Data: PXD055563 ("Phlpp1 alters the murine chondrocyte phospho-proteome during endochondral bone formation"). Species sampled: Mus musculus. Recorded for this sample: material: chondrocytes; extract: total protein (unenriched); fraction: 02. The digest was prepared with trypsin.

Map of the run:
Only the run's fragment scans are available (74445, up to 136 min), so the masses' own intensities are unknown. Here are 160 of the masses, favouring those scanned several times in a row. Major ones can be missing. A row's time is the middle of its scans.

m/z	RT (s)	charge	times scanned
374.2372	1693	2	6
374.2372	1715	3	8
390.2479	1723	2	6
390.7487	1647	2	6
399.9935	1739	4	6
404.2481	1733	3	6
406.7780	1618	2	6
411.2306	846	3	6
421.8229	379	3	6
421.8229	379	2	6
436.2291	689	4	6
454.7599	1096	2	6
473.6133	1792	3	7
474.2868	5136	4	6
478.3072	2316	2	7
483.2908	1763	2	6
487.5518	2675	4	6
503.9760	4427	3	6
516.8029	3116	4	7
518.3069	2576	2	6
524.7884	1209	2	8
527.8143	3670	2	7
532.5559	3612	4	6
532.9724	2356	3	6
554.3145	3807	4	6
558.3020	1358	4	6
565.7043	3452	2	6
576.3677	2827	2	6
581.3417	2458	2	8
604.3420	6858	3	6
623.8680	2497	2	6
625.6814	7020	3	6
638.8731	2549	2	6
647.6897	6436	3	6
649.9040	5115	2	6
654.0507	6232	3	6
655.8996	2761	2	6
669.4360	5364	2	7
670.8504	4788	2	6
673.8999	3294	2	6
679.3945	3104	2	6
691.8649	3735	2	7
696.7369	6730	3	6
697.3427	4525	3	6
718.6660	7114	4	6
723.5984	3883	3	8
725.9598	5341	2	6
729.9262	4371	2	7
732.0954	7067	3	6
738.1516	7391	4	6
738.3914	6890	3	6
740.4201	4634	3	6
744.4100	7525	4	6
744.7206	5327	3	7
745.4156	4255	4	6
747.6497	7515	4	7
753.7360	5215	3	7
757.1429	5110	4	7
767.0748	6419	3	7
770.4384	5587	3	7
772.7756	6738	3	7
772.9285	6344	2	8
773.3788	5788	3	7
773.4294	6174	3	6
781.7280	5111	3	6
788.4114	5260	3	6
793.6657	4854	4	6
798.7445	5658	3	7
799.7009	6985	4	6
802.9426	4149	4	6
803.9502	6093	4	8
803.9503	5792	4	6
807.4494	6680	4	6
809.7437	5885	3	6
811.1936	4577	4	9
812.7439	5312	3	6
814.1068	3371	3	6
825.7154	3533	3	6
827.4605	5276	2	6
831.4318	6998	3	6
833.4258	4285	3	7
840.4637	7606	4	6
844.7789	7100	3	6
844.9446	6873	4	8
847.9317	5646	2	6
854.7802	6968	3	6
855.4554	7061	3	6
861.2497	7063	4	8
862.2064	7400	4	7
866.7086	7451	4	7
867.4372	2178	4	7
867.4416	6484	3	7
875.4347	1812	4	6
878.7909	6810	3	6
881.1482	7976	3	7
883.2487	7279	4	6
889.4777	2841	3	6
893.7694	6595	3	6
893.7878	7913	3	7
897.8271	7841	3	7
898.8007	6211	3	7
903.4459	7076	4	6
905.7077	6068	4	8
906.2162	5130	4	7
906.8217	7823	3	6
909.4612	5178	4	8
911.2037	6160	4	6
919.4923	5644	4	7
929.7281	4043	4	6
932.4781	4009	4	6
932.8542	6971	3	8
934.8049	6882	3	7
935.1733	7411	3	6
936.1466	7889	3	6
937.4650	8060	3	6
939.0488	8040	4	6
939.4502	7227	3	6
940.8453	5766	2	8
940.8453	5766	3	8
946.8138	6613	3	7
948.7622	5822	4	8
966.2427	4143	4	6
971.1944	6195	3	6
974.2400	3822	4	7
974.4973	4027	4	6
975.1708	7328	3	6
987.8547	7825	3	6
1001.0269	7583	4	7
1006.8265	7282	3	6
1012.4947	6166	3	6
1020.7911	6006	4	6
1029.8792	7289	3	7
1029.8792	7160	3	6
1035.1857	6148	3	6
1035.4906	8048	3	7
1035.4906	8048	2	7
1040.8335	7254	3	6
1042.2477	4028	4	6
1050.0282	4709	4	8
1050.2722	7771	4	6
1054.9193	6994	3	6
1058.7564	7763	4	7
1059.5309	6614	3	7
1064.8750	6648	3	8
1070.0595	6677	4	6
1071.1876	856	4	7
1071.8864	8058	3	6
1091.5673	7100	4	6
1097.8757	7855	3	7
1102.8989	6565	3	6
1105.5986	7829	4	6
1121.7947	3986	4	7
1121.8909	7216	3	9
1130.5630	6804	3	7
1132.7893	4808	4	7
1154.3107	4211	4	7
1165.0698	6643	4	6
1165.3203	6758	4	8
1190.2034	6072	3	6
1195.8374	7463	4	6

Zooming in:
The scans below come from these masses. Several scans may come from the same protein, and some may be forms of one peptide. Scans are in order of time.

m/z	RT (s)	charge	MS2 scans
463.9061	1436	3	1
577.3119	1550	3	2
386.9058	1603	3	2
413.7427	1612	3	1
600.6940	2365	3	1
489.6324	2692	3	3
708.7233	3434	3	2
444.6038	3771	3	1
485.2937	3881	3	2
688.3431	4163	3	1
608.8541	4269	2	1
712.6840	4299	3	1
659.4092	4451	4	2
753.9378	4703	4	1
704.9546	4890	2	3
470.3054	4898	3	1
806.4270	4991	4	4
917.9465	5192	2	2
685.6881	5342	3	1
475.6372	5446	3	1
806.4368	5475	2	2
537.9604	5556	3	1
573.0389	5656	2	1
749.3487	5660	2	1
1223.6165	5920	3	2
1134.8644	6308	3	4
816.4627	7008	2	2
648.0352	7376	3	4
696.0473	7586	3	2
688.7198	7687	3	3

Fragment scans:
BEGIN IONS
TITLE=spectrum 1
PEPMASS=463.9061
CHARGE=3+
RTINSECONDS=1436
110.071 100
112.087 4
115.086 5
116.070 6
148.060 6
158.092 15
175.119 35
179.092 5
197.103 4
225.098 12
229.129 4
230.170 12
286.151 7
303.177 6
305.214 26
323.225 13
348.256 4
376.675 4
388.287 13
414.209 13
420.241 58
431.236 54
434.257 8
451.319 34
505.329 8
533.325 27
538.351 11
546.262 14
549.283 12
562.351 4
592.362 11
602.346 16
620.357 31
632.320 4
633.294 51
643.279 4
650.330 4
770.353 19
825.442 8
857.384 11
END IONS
Proposed peptide: [TMTpro]-DLSHSDQGAR, firm
From: Beta-1,4-N-acetylgalactosaminyltransferase 3 (B4galnt3, Q6L8S8)
Interpreted peaks:
110.07,imm. H
420.24,b1
431.24,y4
633.29,y6
175.12,y1
620.36,b3
533.33,b2
305.21,intact tag
770.35,y7
602.35,b3-H2O
158.09,y1-NH3
546.26,y5
414.21,y4-NH3
225.10,internal-SH
857.38,y8
592.36,a3
505.33,a2
286.15,y3-NH3
303.18,y3
197.10,internal-SH-CO
112.09,imm. R-NH3
376.68,y7-H2O++
229.13,y2-NH3

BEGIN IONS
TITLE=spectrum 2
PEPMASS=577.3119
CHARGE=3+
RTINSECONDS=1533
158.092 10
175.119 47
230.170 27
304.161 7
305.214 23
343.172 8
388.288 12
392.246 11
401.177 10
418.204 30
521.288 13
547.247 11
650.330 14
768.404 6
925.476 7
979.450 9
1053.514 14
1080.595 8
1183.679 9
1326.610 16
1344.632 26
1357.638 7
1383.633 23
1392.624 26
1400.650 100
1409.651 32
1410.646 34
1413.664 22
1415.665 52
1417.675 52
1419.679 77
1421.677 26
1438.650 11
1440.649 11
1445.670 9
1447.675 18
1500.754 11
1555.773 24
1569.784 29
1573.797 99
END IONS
Proposed peptide: [TMTpro]-SEETK[TMTpro]ENER, firm
From: Complement C3 (C3, Q2UVX4, Bos taurus), a common contaminant
Interpreted peaks:
175.12,y1
418.20,y3
305.21,intact tag
650.33,b3
521.29,b2
547.25,y4
392.25,b1
401.18,y3-NH3
158.09,y1-NH3
1183.68,b5
1080.60,y6
304.16,y2

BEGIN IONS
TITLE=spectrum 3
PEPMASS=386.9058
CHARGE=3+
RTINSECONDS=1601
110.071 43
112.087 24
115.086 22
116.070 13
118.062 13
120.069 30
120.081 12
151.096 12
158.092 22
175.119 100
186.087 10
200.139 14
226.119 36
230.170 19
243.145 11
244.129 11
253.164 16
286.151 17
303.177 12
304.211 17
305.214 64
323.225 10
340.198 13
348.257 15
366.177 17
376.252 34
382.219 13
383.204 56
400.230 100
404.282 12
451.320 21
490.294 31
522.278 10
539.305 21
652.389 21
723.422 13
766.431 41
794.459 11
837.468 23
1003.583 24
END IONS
Proposed peptide: [TMTpro]-ANLRPQR, firm
From: Large ribosomal subunit protein mL37 (Mrpl37, Q921S7)
Interpreted peaks:
400.23,y3
175.12,y1
305.21,intact tag
383.20,y3-NH3
766.43,y6-NH3
226.12,internal-PQ
376.25,b1
490.29,b2
112.09,imm. R-NH3
158.09,y1-NH3
652.39,y5-NH3
539.31,y4-NH3
286.15,y2-NH3
348.26,a1
382.22,y3-H2O
303.18,y2

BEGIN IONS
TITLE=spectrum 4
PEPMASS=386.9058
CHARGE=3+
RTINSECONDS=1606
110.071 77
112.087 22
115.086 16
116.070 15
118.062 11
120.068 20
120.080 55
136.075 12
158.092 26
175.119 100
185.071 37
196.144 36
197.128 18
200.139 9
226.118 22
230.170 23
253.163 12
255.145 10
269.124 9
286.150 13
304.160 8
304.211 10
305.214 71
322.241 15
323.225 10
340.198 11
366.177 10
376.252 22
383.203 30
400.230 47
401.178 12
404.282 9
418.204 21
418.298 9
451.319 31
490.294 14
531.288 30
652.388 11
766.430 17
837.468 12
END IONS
Same precursor as scan 3 and at about the same time. Recurring here: that scan's b1, b2, y1 and y3.
Proposed peptide: [TMTpro]-ANLRPQR, good
From: Large ribosomal subunit protein mL37 (Mrpl37, Q921S7)
Interpreted peaks:
175.12,y1
305.21,intact tag
400.23,y3
383.20,y3-NH3
158.09,y1-NH3
112.09,imm. R-NH3
376.25,b1
766.43,y6-NH3
490.29,b2
286.15,y2-NH3
652.39,y5-NH3

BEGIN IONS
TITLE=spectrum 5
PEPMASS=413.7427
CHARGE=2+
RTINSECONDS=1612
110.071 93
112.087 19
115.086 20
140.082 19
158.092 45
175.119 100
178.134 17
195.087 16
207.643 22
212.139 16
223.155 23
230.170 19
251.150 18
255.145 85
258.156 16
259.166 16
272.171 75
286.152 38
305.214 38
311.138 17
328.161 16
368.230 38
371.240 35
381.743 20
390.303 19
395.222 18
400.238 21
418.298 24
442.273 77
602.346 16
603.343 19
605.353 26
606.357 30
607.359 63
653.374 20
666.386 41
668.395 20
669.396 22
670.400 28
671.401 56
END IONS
Proposed peptide: no confident match

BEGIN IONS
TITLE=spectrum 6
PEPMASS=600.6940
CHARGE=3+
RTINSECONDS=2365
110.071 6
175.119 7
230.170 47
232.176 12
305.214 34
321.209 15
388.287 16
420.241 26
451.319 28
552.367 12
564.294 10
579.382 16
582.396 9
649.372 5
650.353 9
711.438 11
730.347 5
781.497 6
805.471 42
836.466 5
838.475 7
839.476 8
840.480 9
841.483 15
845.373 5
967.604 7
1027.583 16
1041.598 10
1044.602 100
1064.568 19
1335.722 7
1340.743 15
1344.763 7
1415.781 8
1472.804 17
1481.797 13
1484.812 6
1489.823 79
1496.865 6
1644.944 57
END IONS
Proposed peptide: [TMTpro]-K[TMTpro]EEPEK[TMTpro]Q, good
From: Iron-sulfur cluster assembly enzyme ISCU (Iscu, Q9D7P6)
Interpreted peaks:
805.47,y4
305.21,intact tag
579.38,y2
967.60,a3

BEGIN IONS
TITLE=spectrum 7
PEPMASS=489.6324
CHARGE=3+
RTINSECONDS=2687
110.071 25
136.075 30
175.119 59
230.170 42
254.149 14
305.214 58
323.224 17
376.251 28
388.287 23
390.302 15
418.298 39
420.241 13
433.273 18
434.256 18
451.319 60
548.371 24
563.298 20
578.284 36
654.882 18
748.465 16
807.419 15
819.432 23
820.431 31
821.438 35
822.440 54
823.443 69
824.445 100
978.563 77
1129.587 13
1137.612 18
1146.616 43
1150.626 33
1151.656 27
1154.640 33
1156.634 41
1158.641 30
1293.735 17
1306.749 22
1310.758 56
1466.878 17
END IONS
Proposed peptide: [TMTpro]-EELRSPK[TMTpro], good
From: Serpin H1 (Serpinh1, P19324)
Interpreted peaks:
451.32,y1
305.21,intact tag
548.37,y2
563.30,b2
434.26,b1
1466.88,parent

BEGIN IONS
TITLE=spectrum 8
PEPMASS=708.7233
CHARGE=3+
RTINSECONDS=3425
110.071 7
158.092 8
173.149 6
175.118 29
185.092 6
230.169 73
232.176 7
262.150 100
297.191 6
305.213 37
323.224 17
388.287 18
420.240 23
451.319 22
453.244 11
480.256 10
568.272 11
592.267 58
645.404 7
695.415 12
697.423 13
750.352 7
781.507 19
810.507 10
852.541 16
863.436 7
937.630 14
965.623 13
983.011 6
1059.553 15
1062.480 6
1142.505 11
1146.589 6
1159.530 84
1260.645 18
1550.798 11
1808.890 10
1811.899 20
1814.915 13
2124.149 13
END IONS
Proposed peptide: [TMTpro]-DK[TMTpro]IPGGLQDSQDSR, firm
From: YLP motif-containing protein 1 (Ylpm1, D3YWX2)
Interpreted peaks:
262.15,y2
1159.53,y11
592.27,y5
305.21,intact tag
175.12,y1
420.24,b1
852.54,b2
937.63,a3
965.62,b3
2124.15,parent
568.27,internal-PGGLQD
1142.51,y11-NH3
453.24,internal-PGGLQ
158.09,y1-NH3
645.40,b7++
1062.48,y10

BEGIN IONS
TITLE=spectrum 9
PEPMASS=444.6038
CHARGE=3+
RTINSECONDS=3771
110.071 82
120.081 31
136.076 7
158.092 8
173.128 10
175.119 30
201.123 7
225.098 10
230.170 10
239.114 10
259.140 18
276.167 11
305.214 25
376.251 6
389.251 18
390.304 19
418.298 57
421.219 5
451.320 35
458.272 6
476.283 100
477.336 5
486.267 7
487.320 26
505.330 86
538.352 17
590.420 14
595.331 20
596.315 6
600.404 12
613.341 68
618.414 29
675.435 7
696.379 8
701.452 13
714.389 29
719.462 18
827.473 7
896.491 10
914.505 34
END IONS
Proposed peptide: [TMTpro]-ISLTHSLTR, firm
From: Complement C3 (C3, Q2UVX4, Bos taurus), a common contaminant
Interpreted peaks:
476.28,y4
505.33,b2
110.07,imm. H
613.34,y5
418.30,b1
914.51,y8
175.12,y1
714.39,y6
618.41,b3
487.32,b2-H2O
305.21,intact tag
595.33,y5-H2O
390.30,a1
389.25,y3
719.46,b4
259.14,y2-NH3
590.42,a3
701.45,b4-H2O
600.40,b3-H2O
276.17,y2
173.13,internal-SL-CO
239.11,internal-TH
225.10,internal-HS
896.49,y8-H2O
696.38,y6-H2O
158.09,y1-NH3
827.47,y7
201.12,internal-SL
458.27,y4-H2O
596.32,y5-NH3
477.34,a2

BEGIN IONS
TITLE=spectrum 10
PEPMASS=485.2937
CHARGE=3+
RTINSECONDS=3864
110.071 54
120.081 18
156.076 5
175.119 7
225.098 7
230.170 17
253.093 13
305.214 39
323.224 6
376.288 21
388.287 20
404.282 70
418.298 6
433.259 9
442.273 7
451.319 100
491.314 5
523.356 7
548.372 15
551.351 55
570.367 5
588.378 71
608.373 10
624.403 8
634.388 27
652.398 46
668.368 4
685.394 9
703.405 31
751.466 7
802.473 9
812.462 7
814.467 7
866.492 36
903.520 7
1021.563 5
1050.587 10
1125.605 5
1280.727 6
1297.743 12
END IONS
Proposed peptide: [TMTpro]-VFTVDHK[TMTpro], firm
From: Complement C3 (C3, Q2UVX4, Bos taurus), a common contaminant
Interpreted peaks:
451.32,y1
588.38,y2
404.28,b1
551.35,b2
110.07,imm. H
652.40,b3
305.21,intact tag
866.49,b5
703.41,y3
634.39,b3-H2O
376.29,a1
120.08,imm. F
253.09,internal-DH
1050.59,y6
685.39,y3-H2O
802.47,y4
624.40,a3
751.47,b4
903.52,y5
225.10,internal-DH-CO
523.36,a2
570.37,y2-H2O

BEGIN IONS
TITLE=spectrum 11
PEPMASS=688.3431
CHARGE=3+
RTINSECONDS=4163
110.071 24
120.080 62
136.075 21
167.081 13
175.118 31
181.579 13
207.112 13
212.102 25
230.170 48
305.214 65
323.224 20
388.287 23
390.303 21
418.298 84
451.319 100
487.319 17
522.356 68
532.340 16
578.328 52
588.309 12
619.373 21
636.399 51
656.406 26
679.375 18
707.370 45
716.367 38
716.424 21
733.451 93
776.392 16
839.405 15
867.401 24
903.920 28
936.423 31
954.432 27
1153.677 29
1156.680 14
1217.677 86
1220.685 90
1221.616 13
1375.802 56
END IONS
Proposed peptide: [TMTpro]-LC[Carbamidomethyl]EC[Carbamidomethyl]SFNDPNAK[TMTpro], firm
From: Zinc finger RNA-binding protein (Zfr, O88532)
Interpreted peaks:
451.32,y1
733.45,y4
418.30,b1
522.36,y2
305.21,intact tag
120.08,imm. F
578.33,b2
636.40,y3
707.37,b3
936.42,b5-H2O
954.43,b5
212.10,internal-PN
867.40,b4
716.42,y4-NH3
390.30,a1
619.37,y3-NH3
679.38,a3
839.41,a4

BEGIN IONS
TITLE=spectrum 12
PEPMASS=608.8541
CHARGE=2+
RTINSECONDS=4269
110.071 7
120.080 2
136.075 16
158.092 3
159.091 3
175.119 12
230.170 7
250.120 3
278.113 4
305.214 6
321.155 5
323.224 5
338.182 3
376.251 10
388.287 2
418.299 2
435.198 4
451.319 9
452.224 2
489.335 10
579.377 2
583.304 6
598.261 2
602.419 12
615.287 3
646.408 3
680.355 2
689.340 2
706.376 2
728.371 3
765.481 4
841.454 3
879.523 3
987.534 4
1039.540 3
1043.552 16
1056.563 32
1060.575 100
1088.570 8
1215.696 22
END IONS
Proposed peptide: [TMTpro]-AILYNYR, firm
From: Complement C3 (C3, Q2UVX4, Bos taurus), a common contaminant
Interpreted peaks:
136.08,imm. Y
602.42,b3
175.12,y1
489.34,b2
376.25,b1
305.21,intact tag
321.16,y2-NH3
435.20,y3-NH3
765.48,b4
728.37,y5
841.45,y6
338.18,y2
158.09,y1-NH3
879.52,b5
615.29,y4
452.22,y3
598.26,y4-NH3

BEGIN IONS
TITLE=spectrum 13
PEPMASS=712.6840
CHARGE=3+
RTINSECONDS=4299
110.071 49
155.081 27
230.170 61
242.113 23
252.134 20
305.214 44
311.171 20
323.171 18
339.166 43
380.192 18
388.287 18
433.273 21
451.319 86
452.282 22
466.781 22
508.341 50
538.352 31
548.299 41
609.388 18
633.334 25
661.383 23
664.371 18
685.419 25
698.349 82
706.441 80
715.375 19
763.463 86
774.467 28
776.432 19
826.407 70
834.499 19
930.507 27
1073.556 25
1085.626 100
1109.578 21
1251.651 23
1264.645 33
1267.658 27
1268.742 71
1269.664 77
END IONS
Proposed peptide: [TMTpro]-FMDQHPEM[Oxidation]DFSK[TMTpro], firm
From: Nuclear migration protein nudC (Nudc, O35685)
Interpreted peaks:
451.32,y1
698.35,b3
826.41,b4
110.07,imm. H
305.21,intact tag
538.35,y2
685.42,y3
452.28,b1
1109.58,y7-CH4SO

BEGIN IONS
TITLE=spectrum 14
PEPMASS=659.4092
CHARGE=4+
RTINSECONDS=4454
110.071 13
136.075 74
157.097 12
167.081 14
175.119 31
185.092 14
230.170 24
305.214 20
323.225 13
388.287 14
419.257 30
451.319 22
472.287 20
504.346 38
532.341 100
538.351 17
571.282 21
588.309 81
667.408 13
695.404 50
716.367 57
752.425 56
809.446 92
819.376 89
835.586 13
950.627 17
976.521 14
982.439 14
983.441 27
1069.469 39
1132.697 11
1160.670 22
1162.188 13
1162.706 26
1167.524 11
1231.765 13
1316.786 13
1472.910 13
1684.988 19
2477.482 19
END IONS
Proposed peptide: [TMTpro]-K[TMTpro]VNPDLQVEVK[TMTpro]PSIR, good
From: Zinc finger RNA-binding protein (Zfr, O88532)
Interpreted peaks:
175.12,y1
1162.71,b5
305.21,intact tag
472.29,y4
1684.99,y12
950.63,b3
1472.91,y10
1231.77,y8
1132.70,y7

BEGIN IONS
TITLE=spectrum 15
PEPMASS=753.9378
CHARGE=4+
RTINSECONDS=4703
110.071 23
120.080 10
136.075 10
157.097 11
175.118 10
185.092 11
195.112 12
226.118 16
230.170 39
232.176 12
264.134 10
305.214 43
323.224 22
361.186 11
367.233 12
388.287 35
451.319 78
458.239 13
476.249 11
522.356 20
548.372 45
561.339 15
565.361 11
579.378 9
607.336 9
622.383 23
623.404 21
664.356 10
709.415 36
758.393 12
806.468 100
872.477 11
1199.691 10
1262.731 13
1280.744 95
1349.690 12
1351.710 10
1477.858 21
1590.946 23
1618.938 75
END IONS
Proposed peptide: [TMTpro]-SSQGPSK[TMTpro]PQLPPPPSIPSGNK[TMTpro], good
From: YLP motif-containing protein 1 (Ylpm1, D3YWX2)
Interpreted peaks:
806.47,y5
1280.74,b7
451.32,y1
1618.94,b10
305.21,intact tag
709.42,y4
622.38,y3
1590.95,a10
226.12,internal-PQ
1262.73,b7-H2O
195.11,internal-PP
185.09,internal-PS
476.25,internal-PPPPS
565.36,y2
157.10,internal-PS-CO
664.36,b4
607.34,b3

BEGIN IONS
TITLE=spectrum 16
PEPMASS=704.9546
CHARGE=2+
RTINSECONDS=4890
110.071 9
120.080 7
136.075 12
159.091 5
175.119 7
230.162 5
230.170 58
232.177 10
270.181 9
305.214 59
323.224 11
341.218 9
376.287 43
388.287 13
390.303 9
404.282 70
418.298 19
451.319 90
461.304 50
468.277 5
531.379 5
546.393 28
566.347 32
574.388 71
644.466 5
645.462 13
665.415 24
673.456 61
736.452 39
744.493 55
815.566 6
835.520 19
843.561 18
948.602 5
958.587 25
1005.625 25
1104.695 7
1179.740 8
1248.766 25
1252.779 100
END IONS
Proposed peptide: [TMTpro]-VGLVAVDK[TMTpro], tentative / [TMTpro]-VGIVAVDK[TMTpro], tentative
Leucine and isoleucine cannot be told apart here.
From: Complement C3 (C3, Q2UVX4, Bos taurus) (or a close relative), a common contaminant
Interpreted peaks under the best match:
451.32,y1
574.39,b3
404.28,b1
673.46,b4
305.21,intact tag
744.49,b5
461.30,b2
376.29,a1
736.45,y4
566.35,y2
546.39,a3
1005.63,y7
958.59,b7
665.42,y3
835.52,y5
843.56,b6
645.46,a4
341.22,internal-GLVA
270.18,internal-GLV
815.57,a6
948.60,y6

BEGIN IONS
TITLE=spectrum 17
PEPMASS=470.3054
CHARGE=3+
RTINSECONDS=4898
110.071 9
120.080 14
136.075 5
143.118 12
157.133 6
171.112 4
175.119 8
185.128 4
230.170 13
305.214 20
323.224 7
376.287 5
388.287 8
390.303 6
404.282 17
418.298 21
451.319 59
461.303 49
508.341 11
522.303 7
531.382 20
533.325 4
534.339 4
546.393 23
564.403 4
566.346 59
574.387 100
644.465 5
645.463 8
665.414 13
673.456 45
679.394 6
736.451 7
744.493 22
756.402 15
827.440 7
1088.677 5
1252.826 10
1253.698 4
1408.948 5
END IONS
Proposed peptide: [TMTpro]-VGLVAVDK[TMTpro], tentative / [TMTpro]-VGIVAVDK[TMTpro], tentative
Leucine and isoleucine cannot be told apart here.
From: Complement C3 (C3, Q2UVX4, Bos taurus) (or a close relative), a common contaminant
Interpreted peaks under the best match:
574.39,b3
566.35,y2
451.32,y1
461.30,b2
673.46,b4
546.39,a3
744.49,b5
305.21,intact tag
404.28,b1
665.41,y3
143.12,internal-GL-CO
645.46,a4
736.45,y4
376.29,a1
171.11,internal-GL

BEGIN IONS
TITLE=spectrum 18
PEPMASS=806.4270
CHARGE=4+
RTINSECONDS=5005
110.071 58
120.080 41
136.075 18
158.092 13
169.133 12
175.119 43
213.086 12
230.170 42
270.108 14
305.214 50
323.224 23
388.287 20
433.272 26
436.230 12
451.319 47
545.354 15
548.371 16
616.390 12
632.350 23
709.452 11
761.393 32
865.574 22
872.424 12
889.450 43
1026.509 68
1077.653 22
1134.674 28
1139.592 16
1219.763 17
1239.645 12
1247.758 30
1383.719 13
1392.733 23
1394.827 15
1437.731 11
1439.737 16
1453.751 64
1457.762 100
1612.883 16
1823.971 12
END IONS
Proposed peptide: [TMTpro]-QK[TMTpro]PDGIFQEDGPVIHQEM[Oxidation]IGGFR, good
From: Complement C3 (C3, Q2UVX4, Bos taurus), a common contaminant
Interpreted peaks:
1026.51,y9-CH4SO
110.07,imm. H
305.21,intact tag
175.12,y1
889.45,y8-CH4SO
120.08,imm. F
761.39,y7-CH4SO
1247.76,b6
1134.67,b5
433.27,b1
1392.73,y13-CH4SO
632.35,y6-CH4SO
1077.65,b4
865.57,b2
1219.76,a6
1139.59,y10-CH4SO
1394.83,b7
270.11,internal-PDG
158.09,y1-NH3
1823.97,b11
436.23,y4

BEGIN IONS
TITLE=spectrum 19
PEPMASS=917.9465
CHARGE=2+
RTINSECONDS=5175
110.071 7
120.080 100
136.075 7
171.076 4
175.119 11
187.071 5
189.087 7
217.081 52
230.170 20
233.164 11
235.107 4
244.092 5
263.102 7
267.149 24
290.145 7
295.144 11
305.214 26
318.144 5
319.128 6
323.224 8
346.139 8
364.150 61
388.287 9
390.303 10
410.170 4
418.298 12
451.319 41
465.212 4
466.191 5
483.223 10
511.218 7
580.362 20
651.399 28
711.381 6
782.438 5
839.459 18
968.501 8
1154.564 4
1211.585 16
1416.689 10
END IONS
Proposed peptide: TDFFIGGEEGMAEK[TMTpro], firm
From: Nuclear migration protein nudC (Nudc, O35685)
Interpreted peaks:
120.08,imm. F
364.15,b3
217.08,b2
451.32,y1
651.40,y3
305.21,intact tag
267.15,internal-FF-CO
580.36,y2
839.46,y5
1211.59,y9
295.14,internal-FF
483.22,a4
346.14,b3-H2O
968.50,y6
189.09,a2
263.10,internal-DF
511.22,b4
244.09,internal-GGE
782.44,y4
187.07,internal-GE
410.17,internal-DFF
235.11,internal-DF-CO
1154.56,y8

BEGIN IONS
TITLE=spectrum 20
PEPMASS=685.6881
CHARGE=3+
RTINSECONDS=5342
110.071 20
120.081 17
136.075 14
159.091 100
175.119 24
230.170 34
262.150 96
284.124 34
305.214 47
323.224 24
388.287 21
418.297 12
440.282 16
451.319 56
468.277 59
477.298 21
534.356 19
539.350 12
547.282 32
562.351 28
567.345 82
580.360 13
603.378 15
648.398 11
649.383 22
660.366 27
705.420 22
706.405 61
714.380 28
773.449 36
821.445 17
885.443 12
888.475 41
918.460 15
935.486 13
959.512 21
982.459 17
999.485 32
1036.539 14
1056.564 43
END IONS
Proposed peptide: [TMTpro]-YVM[Oxidation]GNNPADLLAVDSR, firm
From: Desmoglein-1 (DSG1, Q02413, Homo sapiens), a common contaminant
Interpreted peaks:
262.15,y2
567.35,b2
468.28,b1
305.21,intact tag
1056.56,y10
888.48,y8
773.45,y7
284.12,internal-PAD
547.28,y5
999.49,b6
714.38,b3
660.37,y6
175.12,y1
959.51,y9
821.45,b5-CH4SO
982.46,b6-NH3
440.28,a1
136.08,imm. Y
935.49,b6-CH4SO
885.44,b5
539.35,a2

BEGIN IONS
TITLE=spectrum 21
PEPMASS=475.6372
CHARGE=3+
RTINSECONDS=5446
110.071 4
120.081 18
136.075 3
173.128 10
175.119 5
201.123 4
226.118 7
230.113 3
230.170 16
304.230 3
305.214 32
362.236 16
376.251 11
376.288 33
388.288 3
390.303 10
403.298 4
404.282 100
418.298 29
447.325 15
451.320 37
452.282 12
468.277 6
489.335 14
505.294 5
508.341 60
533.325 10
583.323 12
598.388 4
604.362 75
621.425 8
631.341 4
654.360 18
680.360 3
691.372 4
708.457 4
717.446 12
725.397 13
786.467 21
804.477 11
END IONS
Proposed peptide: [TMTpro]-LADISLGK[TMTpro], firm
From: Desmoglein-1 (DSG1, Q02413, Homo sapiens) (or a close relative), a common contaminant
Interpreted peaks:
604.36,b3
508.34,y2
451.32,y1
305.21,intact tag
418.30,b1
786.47,b5-H2O
489.34,b2
717.45,b4
804.48,b5
390.30,a1
173.13,internal-IS-CO
621.43,y3
708.46,y4
201.12,internal-IS

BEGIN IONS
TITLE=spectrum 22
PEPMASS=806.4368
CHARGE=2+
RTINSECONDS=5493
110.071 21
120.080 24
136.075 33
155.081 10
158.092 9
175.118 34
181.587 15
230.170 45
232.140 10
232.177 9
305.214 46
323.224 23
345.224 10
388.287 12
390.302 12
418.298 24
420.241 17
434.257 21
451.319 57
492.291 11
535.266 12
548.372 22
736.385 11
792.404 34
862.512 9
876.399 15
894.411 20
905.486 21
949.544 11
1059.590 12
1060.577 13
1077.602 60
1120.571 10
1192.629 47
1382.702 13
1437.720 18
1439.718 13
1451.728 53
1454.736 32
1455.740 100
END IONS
Proposed peptide: [TMTpro]-DN[Deamidated]QSGSLLFIGR, firm
From: Serpin H1 (Serpinh1, P19324)
Interpreted peaks:
1077.60,y10
1192.63,y11
305.21,intact tag
175.12,y1
120.08,imm. F
894.41,b6
420.24,b1
876.40,b6-H2O
1060.58,y10-NH3
535.27,b2
1059.59,y10-H2O
492.29,y4
949.54,y9
232.14,y2
345.22,y3
1120.57,b8
862.51,y8
158.09,y1-NH3

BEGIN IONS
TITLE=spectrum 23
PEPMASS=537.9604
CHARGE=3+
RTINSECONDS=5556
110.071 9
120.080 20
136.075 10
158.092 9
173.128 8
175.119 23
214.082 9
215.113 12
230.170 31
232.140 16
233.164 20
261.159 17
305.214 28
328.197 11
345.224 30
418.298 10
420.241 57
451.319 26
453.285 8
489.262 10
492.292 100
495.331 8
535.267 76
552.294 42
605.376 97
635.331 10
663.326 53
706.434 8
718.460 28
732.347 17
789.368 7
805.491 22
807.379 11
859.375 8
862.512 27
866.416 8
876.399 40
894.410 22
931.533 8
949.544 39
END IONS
The same neutral mass as scan 22, at another charge. Recurring here: scan 22's b2, b6, y1, y2, y3, y4, y8 and y9.
Proposed peptide: [TMTpro]-DN[Deamidated]QSGSLLFIGR, firm
From: Serpin H1 (Serpinh1, P19324)
Interpreted peaks:
492.29,y4
605.38,y5
535.27,b2
420.24,b1
663.33,b3
876.40,b6-H2O
949.54,y9
345.22,y3
305.21,intact tag
718.46,y6
862.51,y8
175.12,y1
894.41,b6
805.49,y7
233.16,internal-LF-CO
120.08,imm. F
261.16,internal-LF
732.35,b4-H2O
232.14,y2
215.11,y2-NH3
328.20,y3-NH3
807.38,b5
635.33,a3
158.09,y1-NH3
866.42,a6
931.53,y9-H2O
789.37,b5-H2O

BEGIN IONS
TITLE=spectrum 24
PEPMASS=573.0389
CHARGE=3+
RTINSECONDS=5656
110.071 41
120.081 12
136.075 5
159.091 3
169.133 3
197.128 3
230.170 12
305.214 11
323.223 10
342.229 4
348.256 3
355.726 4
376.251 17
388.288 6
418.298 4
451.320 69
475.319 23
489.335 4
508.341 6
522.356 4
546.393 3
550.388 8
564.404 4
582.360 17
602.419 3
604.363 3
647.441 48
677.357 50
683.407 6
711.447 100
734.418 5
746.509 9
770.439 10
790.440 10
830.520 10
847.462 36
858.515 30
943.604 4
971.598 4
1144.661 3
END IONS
Proposed peptide: [TMTpro]-AVVHFIVPVK[TMTpro], firm
From: Beta-1,4-N-acetylgalactosaminyltransferase 3 (B4galnt3, Q6L8S8)
Interpreted peaks:
711.45,b4
451.32,y1
647.44,y3
110.07,imm. H
858.52,b5
475.32,b2
376.25,b1
120.08,imm. F
305.21,intact tag
830.52,a5
746.51,y4
550.39,y2
971.60,b6
943.60,a6
546.39,a3
348.26,a1
169.13,internal-VP-CO
197.13,internal-VP
Probably mixed in: [TMTpro]-AWDIGVSTMK[TMTpro] [z=3] - y2 582.36, b3 677.36, y3 683.41, y4 770.44, b4 790.44, b5 847.46

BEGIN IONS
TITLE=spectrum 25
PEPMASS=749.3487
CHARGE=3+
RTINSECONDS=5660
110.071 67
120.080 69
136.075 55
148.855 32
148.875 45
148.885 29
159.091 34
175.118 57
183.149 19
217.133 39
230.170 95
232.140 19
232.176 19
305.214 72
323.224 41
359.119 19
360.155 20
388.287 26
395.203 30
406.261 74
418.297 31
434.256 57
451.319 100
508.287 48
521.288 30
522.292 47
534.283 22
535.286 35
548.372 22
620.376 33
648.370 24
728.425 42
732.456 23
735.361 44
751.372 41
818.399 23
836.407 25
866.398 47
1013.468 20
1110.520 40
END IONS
Proposed peptide: [TMTpro]-EWDTEGNPFDQDIYGR, firm
From: Serpin H1 (Serpinh1, P19324)
Interpreted peaks:
406.26,a1
305.21,intact tag
120.08,imm. F
175.12,y1
434.26,b1
136.08,imm. Y
508.29,y4
866.40,y7
735.36,b3
751.37,y6
1110.52,y9
159.09,imm. W
395.20,y3
836.41,b4
818.40,b4-H2O
1013.47,y8
360.16,internal-PFD
232.14,y2
359.12,internal-DQD

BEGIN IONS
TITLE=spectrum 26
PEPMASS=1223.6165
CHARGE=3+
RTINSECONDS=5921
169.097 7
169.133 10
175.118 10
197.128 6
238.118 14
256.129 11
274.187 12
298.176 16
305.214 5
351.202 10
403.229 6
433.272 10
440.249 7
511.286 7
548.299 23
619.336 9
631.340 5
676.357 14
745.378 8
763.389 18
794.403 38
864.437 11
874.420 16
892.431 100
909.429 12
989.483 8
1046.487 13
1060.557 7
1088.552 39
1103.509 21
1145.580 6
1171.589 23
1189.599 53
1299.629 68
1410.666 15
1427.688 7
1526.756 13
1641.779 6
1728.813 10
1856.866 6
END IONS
Proposed peptide: [TMTpro]-QDAGSEPVTPASLAALQSDVQPVGHDYVEEVR, firm
From: Zinc finger RNA-binding protein (Zfr, O88532)
Interpreted peaks:
892.43,b6
1299.63,y11
1189.60,b9
1088.55,b8
794.40,y6
1171.59,b9-H2O
548.30,b2
1103.51,y9
763.39,b5
298.18,internal-PVT
874.42,b6-H2O
1410.67,y12-NH3
676.36,b4
238.12,internal-PAS-H2O
1046.49,y8
1526.76,y13
274.19,y2
909.43,y7
256.13,internal-PAS
864.44,a6
1728.81,y15
169.13,internal-PV-CO
175.12,y1
433.27,b1
619.34,b3
989.48,b7
745.38,b5-H2O
511.29,internal-PASLAA
1427.69,y12
440.25,internal-PASLA
1060.56,a8
169.10,internal-PA
1856.87,y16
1641.78,y14
197.13,internal-PV
403.23,y3
631.34,y5
305.21,intact tag

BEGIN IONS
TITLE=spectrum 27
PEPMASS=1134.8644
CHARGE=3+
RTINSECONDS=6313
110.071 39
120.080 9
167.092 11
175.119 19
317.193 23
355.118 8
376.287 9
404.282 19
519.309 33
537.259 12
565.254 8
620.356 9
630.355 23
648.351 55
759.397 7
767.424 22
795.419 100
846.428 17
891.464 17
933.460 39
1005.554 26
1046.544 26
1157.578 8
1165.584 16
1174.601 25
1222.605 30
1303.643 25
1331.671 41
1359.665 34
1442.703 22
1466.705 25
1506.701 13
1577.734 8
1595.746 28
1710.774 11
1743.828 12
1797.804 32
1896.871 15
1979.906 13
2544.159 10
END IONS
Proposed peptide: [TMTpro]-VDEFPLC[Carbamidomethyl]GHM[Oxidation]VSDEYEQLSSEALEAAR, firm
From: Large ribosomal subunit protein uL16-like (Rpl10l, P86048) (or a close relative)
Interpreted peaks:
795.42,b4
648.35,b3
1331.67,a9
110.07,imm. H
933.46,y9
1359.67,b9
519.31,b2
1797.80,y16
1222.61,b8
1595.75,y14
1005.55,b6
1046.54,y10
1303.64,y12
1466.71,y13
1174.60,y11
630.36,y6
317.19,y3
767.42,a4
1442.70,b10-CH4SO
175.12,y1
404.28,b1
846.43,y8
1165.58,b7
1896.87,y17
1506.70,b10
1979.91,y18-CH4SO
1743.83,b13-CH4SO
1710.77,y15
2544.16,y23-CH4SO
620.36,a3
376.29,a1
120.08,imm. F
1577.73,y14-H2O
1157.58,y11-NH3
565.25,internal-PLC[Carbamidomethyl]GH
355.12,internal-C[Carbamidomethyl]GH
759.40,y7

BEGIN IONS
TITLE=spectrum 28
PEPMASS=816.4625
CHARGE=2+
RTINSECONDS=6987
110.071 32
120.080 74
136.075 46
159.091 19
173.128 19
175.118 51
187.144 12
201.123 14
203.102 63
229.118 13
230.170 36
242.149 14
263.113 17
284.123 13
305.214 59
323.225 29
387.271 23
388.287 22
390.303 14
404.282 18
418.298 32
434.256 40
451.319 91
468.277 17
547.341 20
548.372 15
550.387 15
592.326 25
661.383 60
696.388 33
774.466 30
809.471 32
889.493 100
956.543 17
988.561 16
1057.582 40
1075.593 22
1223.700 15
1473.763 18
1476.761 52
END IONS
Proposed peptide: [TMTpro]-ELNLDVSIQLPS, firm
From: Complement C3 (C3, Q2UVX4, Bos taurus), a common contaminant
Interpreted peaks:
889.49,b5
203.10,y2
661.38,b3
305.21,intact tag
1057.58,b7-H2O
434.26,b1
774.47,b4
1075.59,b7
547.34,b2
988.56,b6

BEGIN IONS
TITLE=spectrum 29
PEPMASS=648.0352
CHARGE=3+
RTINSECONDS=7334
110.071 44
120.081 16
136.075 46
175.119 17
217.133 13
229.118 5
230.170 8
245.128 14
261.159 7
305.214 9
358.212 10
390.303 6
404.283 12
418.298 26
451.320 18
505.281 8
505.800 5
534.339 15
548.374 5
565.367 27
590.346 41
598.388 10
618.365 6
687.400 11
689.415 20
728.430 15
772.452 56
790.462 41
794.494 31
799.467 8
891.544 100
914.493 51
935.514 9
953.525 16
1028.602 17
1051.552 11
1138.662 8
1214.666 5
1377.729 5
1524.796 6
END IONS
Proposed peptide: [TMTpro]-LFYADHPFIFLVR, firm
From: Serpin H1 (Serpinh1, P19324)
Interpreted peaks:
891.54,y7
914.49,b5
136.08,imm. Y
110.07,imm. H
794.49,y6
565.37,b2
418.30,b1
1028.60,y8
175.12,y1
120.08,imm. F
728.43,b3
534.34,y4
245.13,internal-PF
217.13,internal-PF-CO
1051.55,b6
358.21,internal-PFI
305.21,intact tag
799.47,b4
505.28,internal-PFIF
261.16,internal-FI
390.30,a1
618.37,internal-PFIFL
1524.80,y12
1214.67,y10
1377.73,y11

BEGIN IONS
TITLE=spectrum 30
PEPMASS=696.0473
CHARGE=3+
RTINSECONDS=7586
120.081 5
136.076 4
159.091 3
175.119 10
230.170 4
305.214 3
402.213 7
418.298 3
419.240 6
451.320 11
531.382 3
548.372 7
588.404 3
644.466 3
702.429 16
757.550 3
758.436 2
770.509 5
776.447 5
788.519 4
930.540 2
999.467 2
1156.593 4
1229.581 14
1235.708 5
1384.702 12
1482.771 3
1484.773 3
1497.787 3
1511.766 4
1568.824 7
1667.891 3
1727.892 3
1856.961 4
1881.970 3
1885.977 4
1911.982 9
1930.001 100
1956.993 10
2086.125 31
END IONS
Proposed peptide: [TMTpro]-WTQTLAELDLAVPFR + a sodium ion in place of a proton (+21.982 Da) (site open), tentative
From: Nuclear migration protein nudC (Nudc, O35685), if the peptide is right
Interpreted peaks:
2086.13,parent
702.43,y6
1384.70,b9
175.12,y1
1568.82,b11
402.21,y3-NH3
419.24,y3
120.08,imm. F
1156.59,b7
1497.79,b10
305.21,intact tag
1667.89,b12
159.09,imm. W
930.54,y8

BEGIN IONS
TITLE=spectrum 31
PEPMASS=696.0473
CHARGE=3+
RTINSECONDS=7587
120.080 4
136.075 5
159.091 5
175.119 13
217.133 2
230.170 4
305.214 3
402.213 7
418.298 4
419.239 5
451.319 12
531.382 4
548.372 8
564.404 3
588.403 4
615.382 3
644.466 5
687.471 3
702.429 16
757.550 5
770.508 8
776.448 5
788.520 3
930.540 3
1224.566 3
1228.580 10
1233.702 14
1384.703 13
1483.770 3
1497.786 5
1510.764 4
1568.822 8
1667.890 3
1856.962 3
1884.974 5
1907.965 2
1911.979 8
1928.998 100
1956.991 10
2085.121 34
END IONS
Proposed peptide: [TMTpro]-WTQTLAELDLAVPFR with a sodium ion in place of a proton (+21.982 Da); the site is not settled, tentative
From: Nuclear migration protein nudC (Nudc, O35685), if the peptide is right
Interpreted peaks:
702.43,y6
175.12,y1
1384.70,b9
1568.82,b11
402.21,y3-NH3
159.09,imm. W
1497.79,b10
419.24,y3
120.08,imm. F
1667.89,b12
930.54,y8
305.21,intact tag

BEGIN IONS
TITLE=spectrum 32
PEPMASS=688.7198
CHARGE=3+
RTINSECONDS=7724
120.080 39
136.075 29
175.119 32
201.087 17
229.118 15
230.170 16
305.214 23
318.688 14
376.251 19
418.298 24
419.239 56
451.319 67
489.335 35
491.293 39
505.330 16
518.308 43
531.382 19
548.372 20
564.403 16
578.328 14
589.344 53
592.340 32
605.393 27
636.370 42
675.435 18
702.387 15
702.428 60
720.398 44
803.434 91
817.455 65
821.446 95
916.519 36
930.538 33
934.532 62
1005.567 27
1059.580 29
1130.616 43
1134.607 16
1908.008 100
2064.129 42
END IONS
Proposed peptide: [TMTpro]-WTQTLAELDLAVPFR, firm
From: Nuclear migration protein nudC (Nudc, O35685)
Interpreted peaks:
821.45,b4
803.43,b4-H2O
817.46,y7
934.53,b5
702.43,y6
419.24,y3
589.34,y5
720.40,b3
518.31,y4
1130.62,y10
2064.13,parent
491.29,b1
120.08,imm. F
916.52,b5-H2O
930.54,y8
592.34,b2
175.12,y1
1059.58,y9
1005.57,b6
305.21,intact tag
201.09,internal-AE
1134.61,b7
702.39,b3-H2O
229.12,internal-LD

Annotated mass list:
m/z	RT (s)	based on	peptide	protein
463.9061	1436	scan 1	[TMTpro]-DLSHSDQGAR	B4galnt3
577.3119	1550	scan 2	[TMTpro]-SEETK[TMTpro]ENER	C3 of Bos taurus, a contaminant
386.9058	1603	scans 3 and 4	[TMTpro]-ANLRPQR	Mrpl37
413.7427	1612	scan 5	unknown	-
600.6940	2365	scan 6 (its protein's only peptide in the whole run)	[TMTpro]-K[TMTpro]EEPEK[TMTpro]Q	Iscu (rests on one peptide)
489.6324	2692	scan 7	[TMTpro]-EELRSPK[TMTpro]	Serpinh1
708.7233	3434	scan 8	[TMTpro]-DK[TMTpro]IPGGLQDSQDSR	Ylpm1
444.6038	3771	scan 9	[TMTpro]-ISLTHSLTR	C3 of Bos taurus, a contaminant
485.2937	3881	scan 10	[TMTpro]-VFTVDHK[TMTpro]	C3 of Bos taurus, a contaminant
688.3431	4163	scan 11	[TMTpro]-LC[Carbamidomethyl]EC[Carbamidomethyl]SFNDPNAK[TMTpro]	Zfr
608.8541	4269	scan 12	[TMTpro]-AILYNYR	C3 of Bos taurus, a contaminant
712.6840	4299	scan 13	[TMTpro]-FMDQHPEM[Oxidation]DFSK[TMTpro]	Nudc
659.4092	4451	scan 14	[TMTpro]-K[TMTpro]VNPDLQVEVK[TMTpro]PSIR	Zfr
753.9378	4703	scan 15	[TMTpro]-SSQGPSK[TMTpro]PQLPPPPSIPSGNK[TMTpro]	Ylpm1
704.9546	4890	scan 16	[TMTpro]-VGLVAVDK[TMTpro] (I or L uncertain)	C3 of Bos taurus (or a close relative), a contaminant
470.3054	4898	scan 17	[TMTpro]-VGLVAVDK[TMTpro] (I or L uncertain)	C3 of Bos taurus (or a close relative), a contaminant
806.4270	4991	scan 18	[TMTpro]-QK[TMTpro]PDGIFQEDGPVIHQEM[Oxidation]IGGFR	C3 of Bos taurus, a contaminant
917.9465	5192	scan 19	TDFFIGGEEGMAEK[TMTpro]	Nudc
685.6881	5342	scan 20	[TMTpro]-YVM[Oxidation]GNNPADLLAVDSR	DSG1 of Homo sapiens, a contaminant
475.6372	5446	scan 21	[TMTpro]-LADISLGK[TMTpro]	DSG1 of Homo sapiens (or a close relative), a contaminant
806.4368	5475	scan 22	[TMTpro]-DN[Deamidated]QSGSLLFIGR	Serpinh1
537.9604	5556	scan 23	[TMTpro]-DN[Deamidated]QSGSLLFIGR	Serpinh1
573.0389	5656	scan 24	[TMTpro]-AVVHFIVPVK[TMTpro]	B4galnt3
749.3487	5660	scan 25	[TMTpro]-EWDTEGNPFDQDIYGR	Serpinh1
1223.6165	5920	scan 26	[TMTpro]-QDAGSEPVTPASLAALQSDVQPVGHDYVEEVR	Zfr
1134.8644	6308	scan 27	[TMTpro]-VDEFPLC[Carbamidomethyl]GHM[Oxidation]VSDEYEQLSSEALEAAR	Rpl10l (or a close relative)
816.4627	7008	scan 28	[TMTpro]-ELNLDVSIQLPS	C3 of Bos taurus, a contaminant
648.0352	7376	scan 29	[TMTpro]-LFYADHPFIFLVR	Serpinh1
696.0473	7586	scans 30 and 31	[TMTpro]-WTQTLAELDLAVPFR with a sodium ion in place of a proton (+21.982 Da) (unlocalised) (only a guess)	Nudc, if the peptide is right
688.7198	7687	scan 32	[TMTpro]-WTQTLAELDLAVPFR	Nudc

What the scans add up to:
- Scans 1 and 24: 2 peptides of Beta-1,4-N-acetylgalactosaminyltransferase 3 (B4galnt3, Q6L8S8). These scans cover residues 518-527 and 774-783 of its 986 residues.
- Scans 2, 9, 10, 12, 16, 17, 18 and 28: 7 peptides of Complement C3 (C3, Q2UVX4, Bos taurus), a common contaminant. These scans cover residues 148-154, 281-289, 591-598, 848-854, 1111-1133, 1290-1301 and 1320-1328 of its 1661 residues. 1 of the peptides could also come from a close relative.
- Scans 7, 22, 23, 25 and 29: 4 peptides of Serpin H1 (Serpinh1, P19324). These scans cover residues 357-404 of its 417 residues.
- Scans 8 and 15: 2 peptides of YLP motif-containing protein 1 (Ylpm1, D3YWX2). These scans cover residues 235-255 and 1087-1100 of its 2139 residues.
- Scans 11, 14 and 26: 3 peptides of Zinc finger RNA-binding protein (Zfr, O88532). These scans cover residues 542-573, 586-597 and 613-627 of its 1074 residues.
- Scans 13, 19 and 32: 3 peptides of Nuclear migration protein nudC (Nudc, O35685). These scans cover residues 40-53, 175-189 and 317-328 of its 332 residues. Scans 30 and 31 may belong here too.
- Scans 20 and 21: 2 peptides of Desmoglein-1 (DSG1, Q02413, Homo sapiens), a common contaminant. These scans cover residues 423-438 and 758-765 of its 1049 residues. 1 of the peptides could also come from a close relative.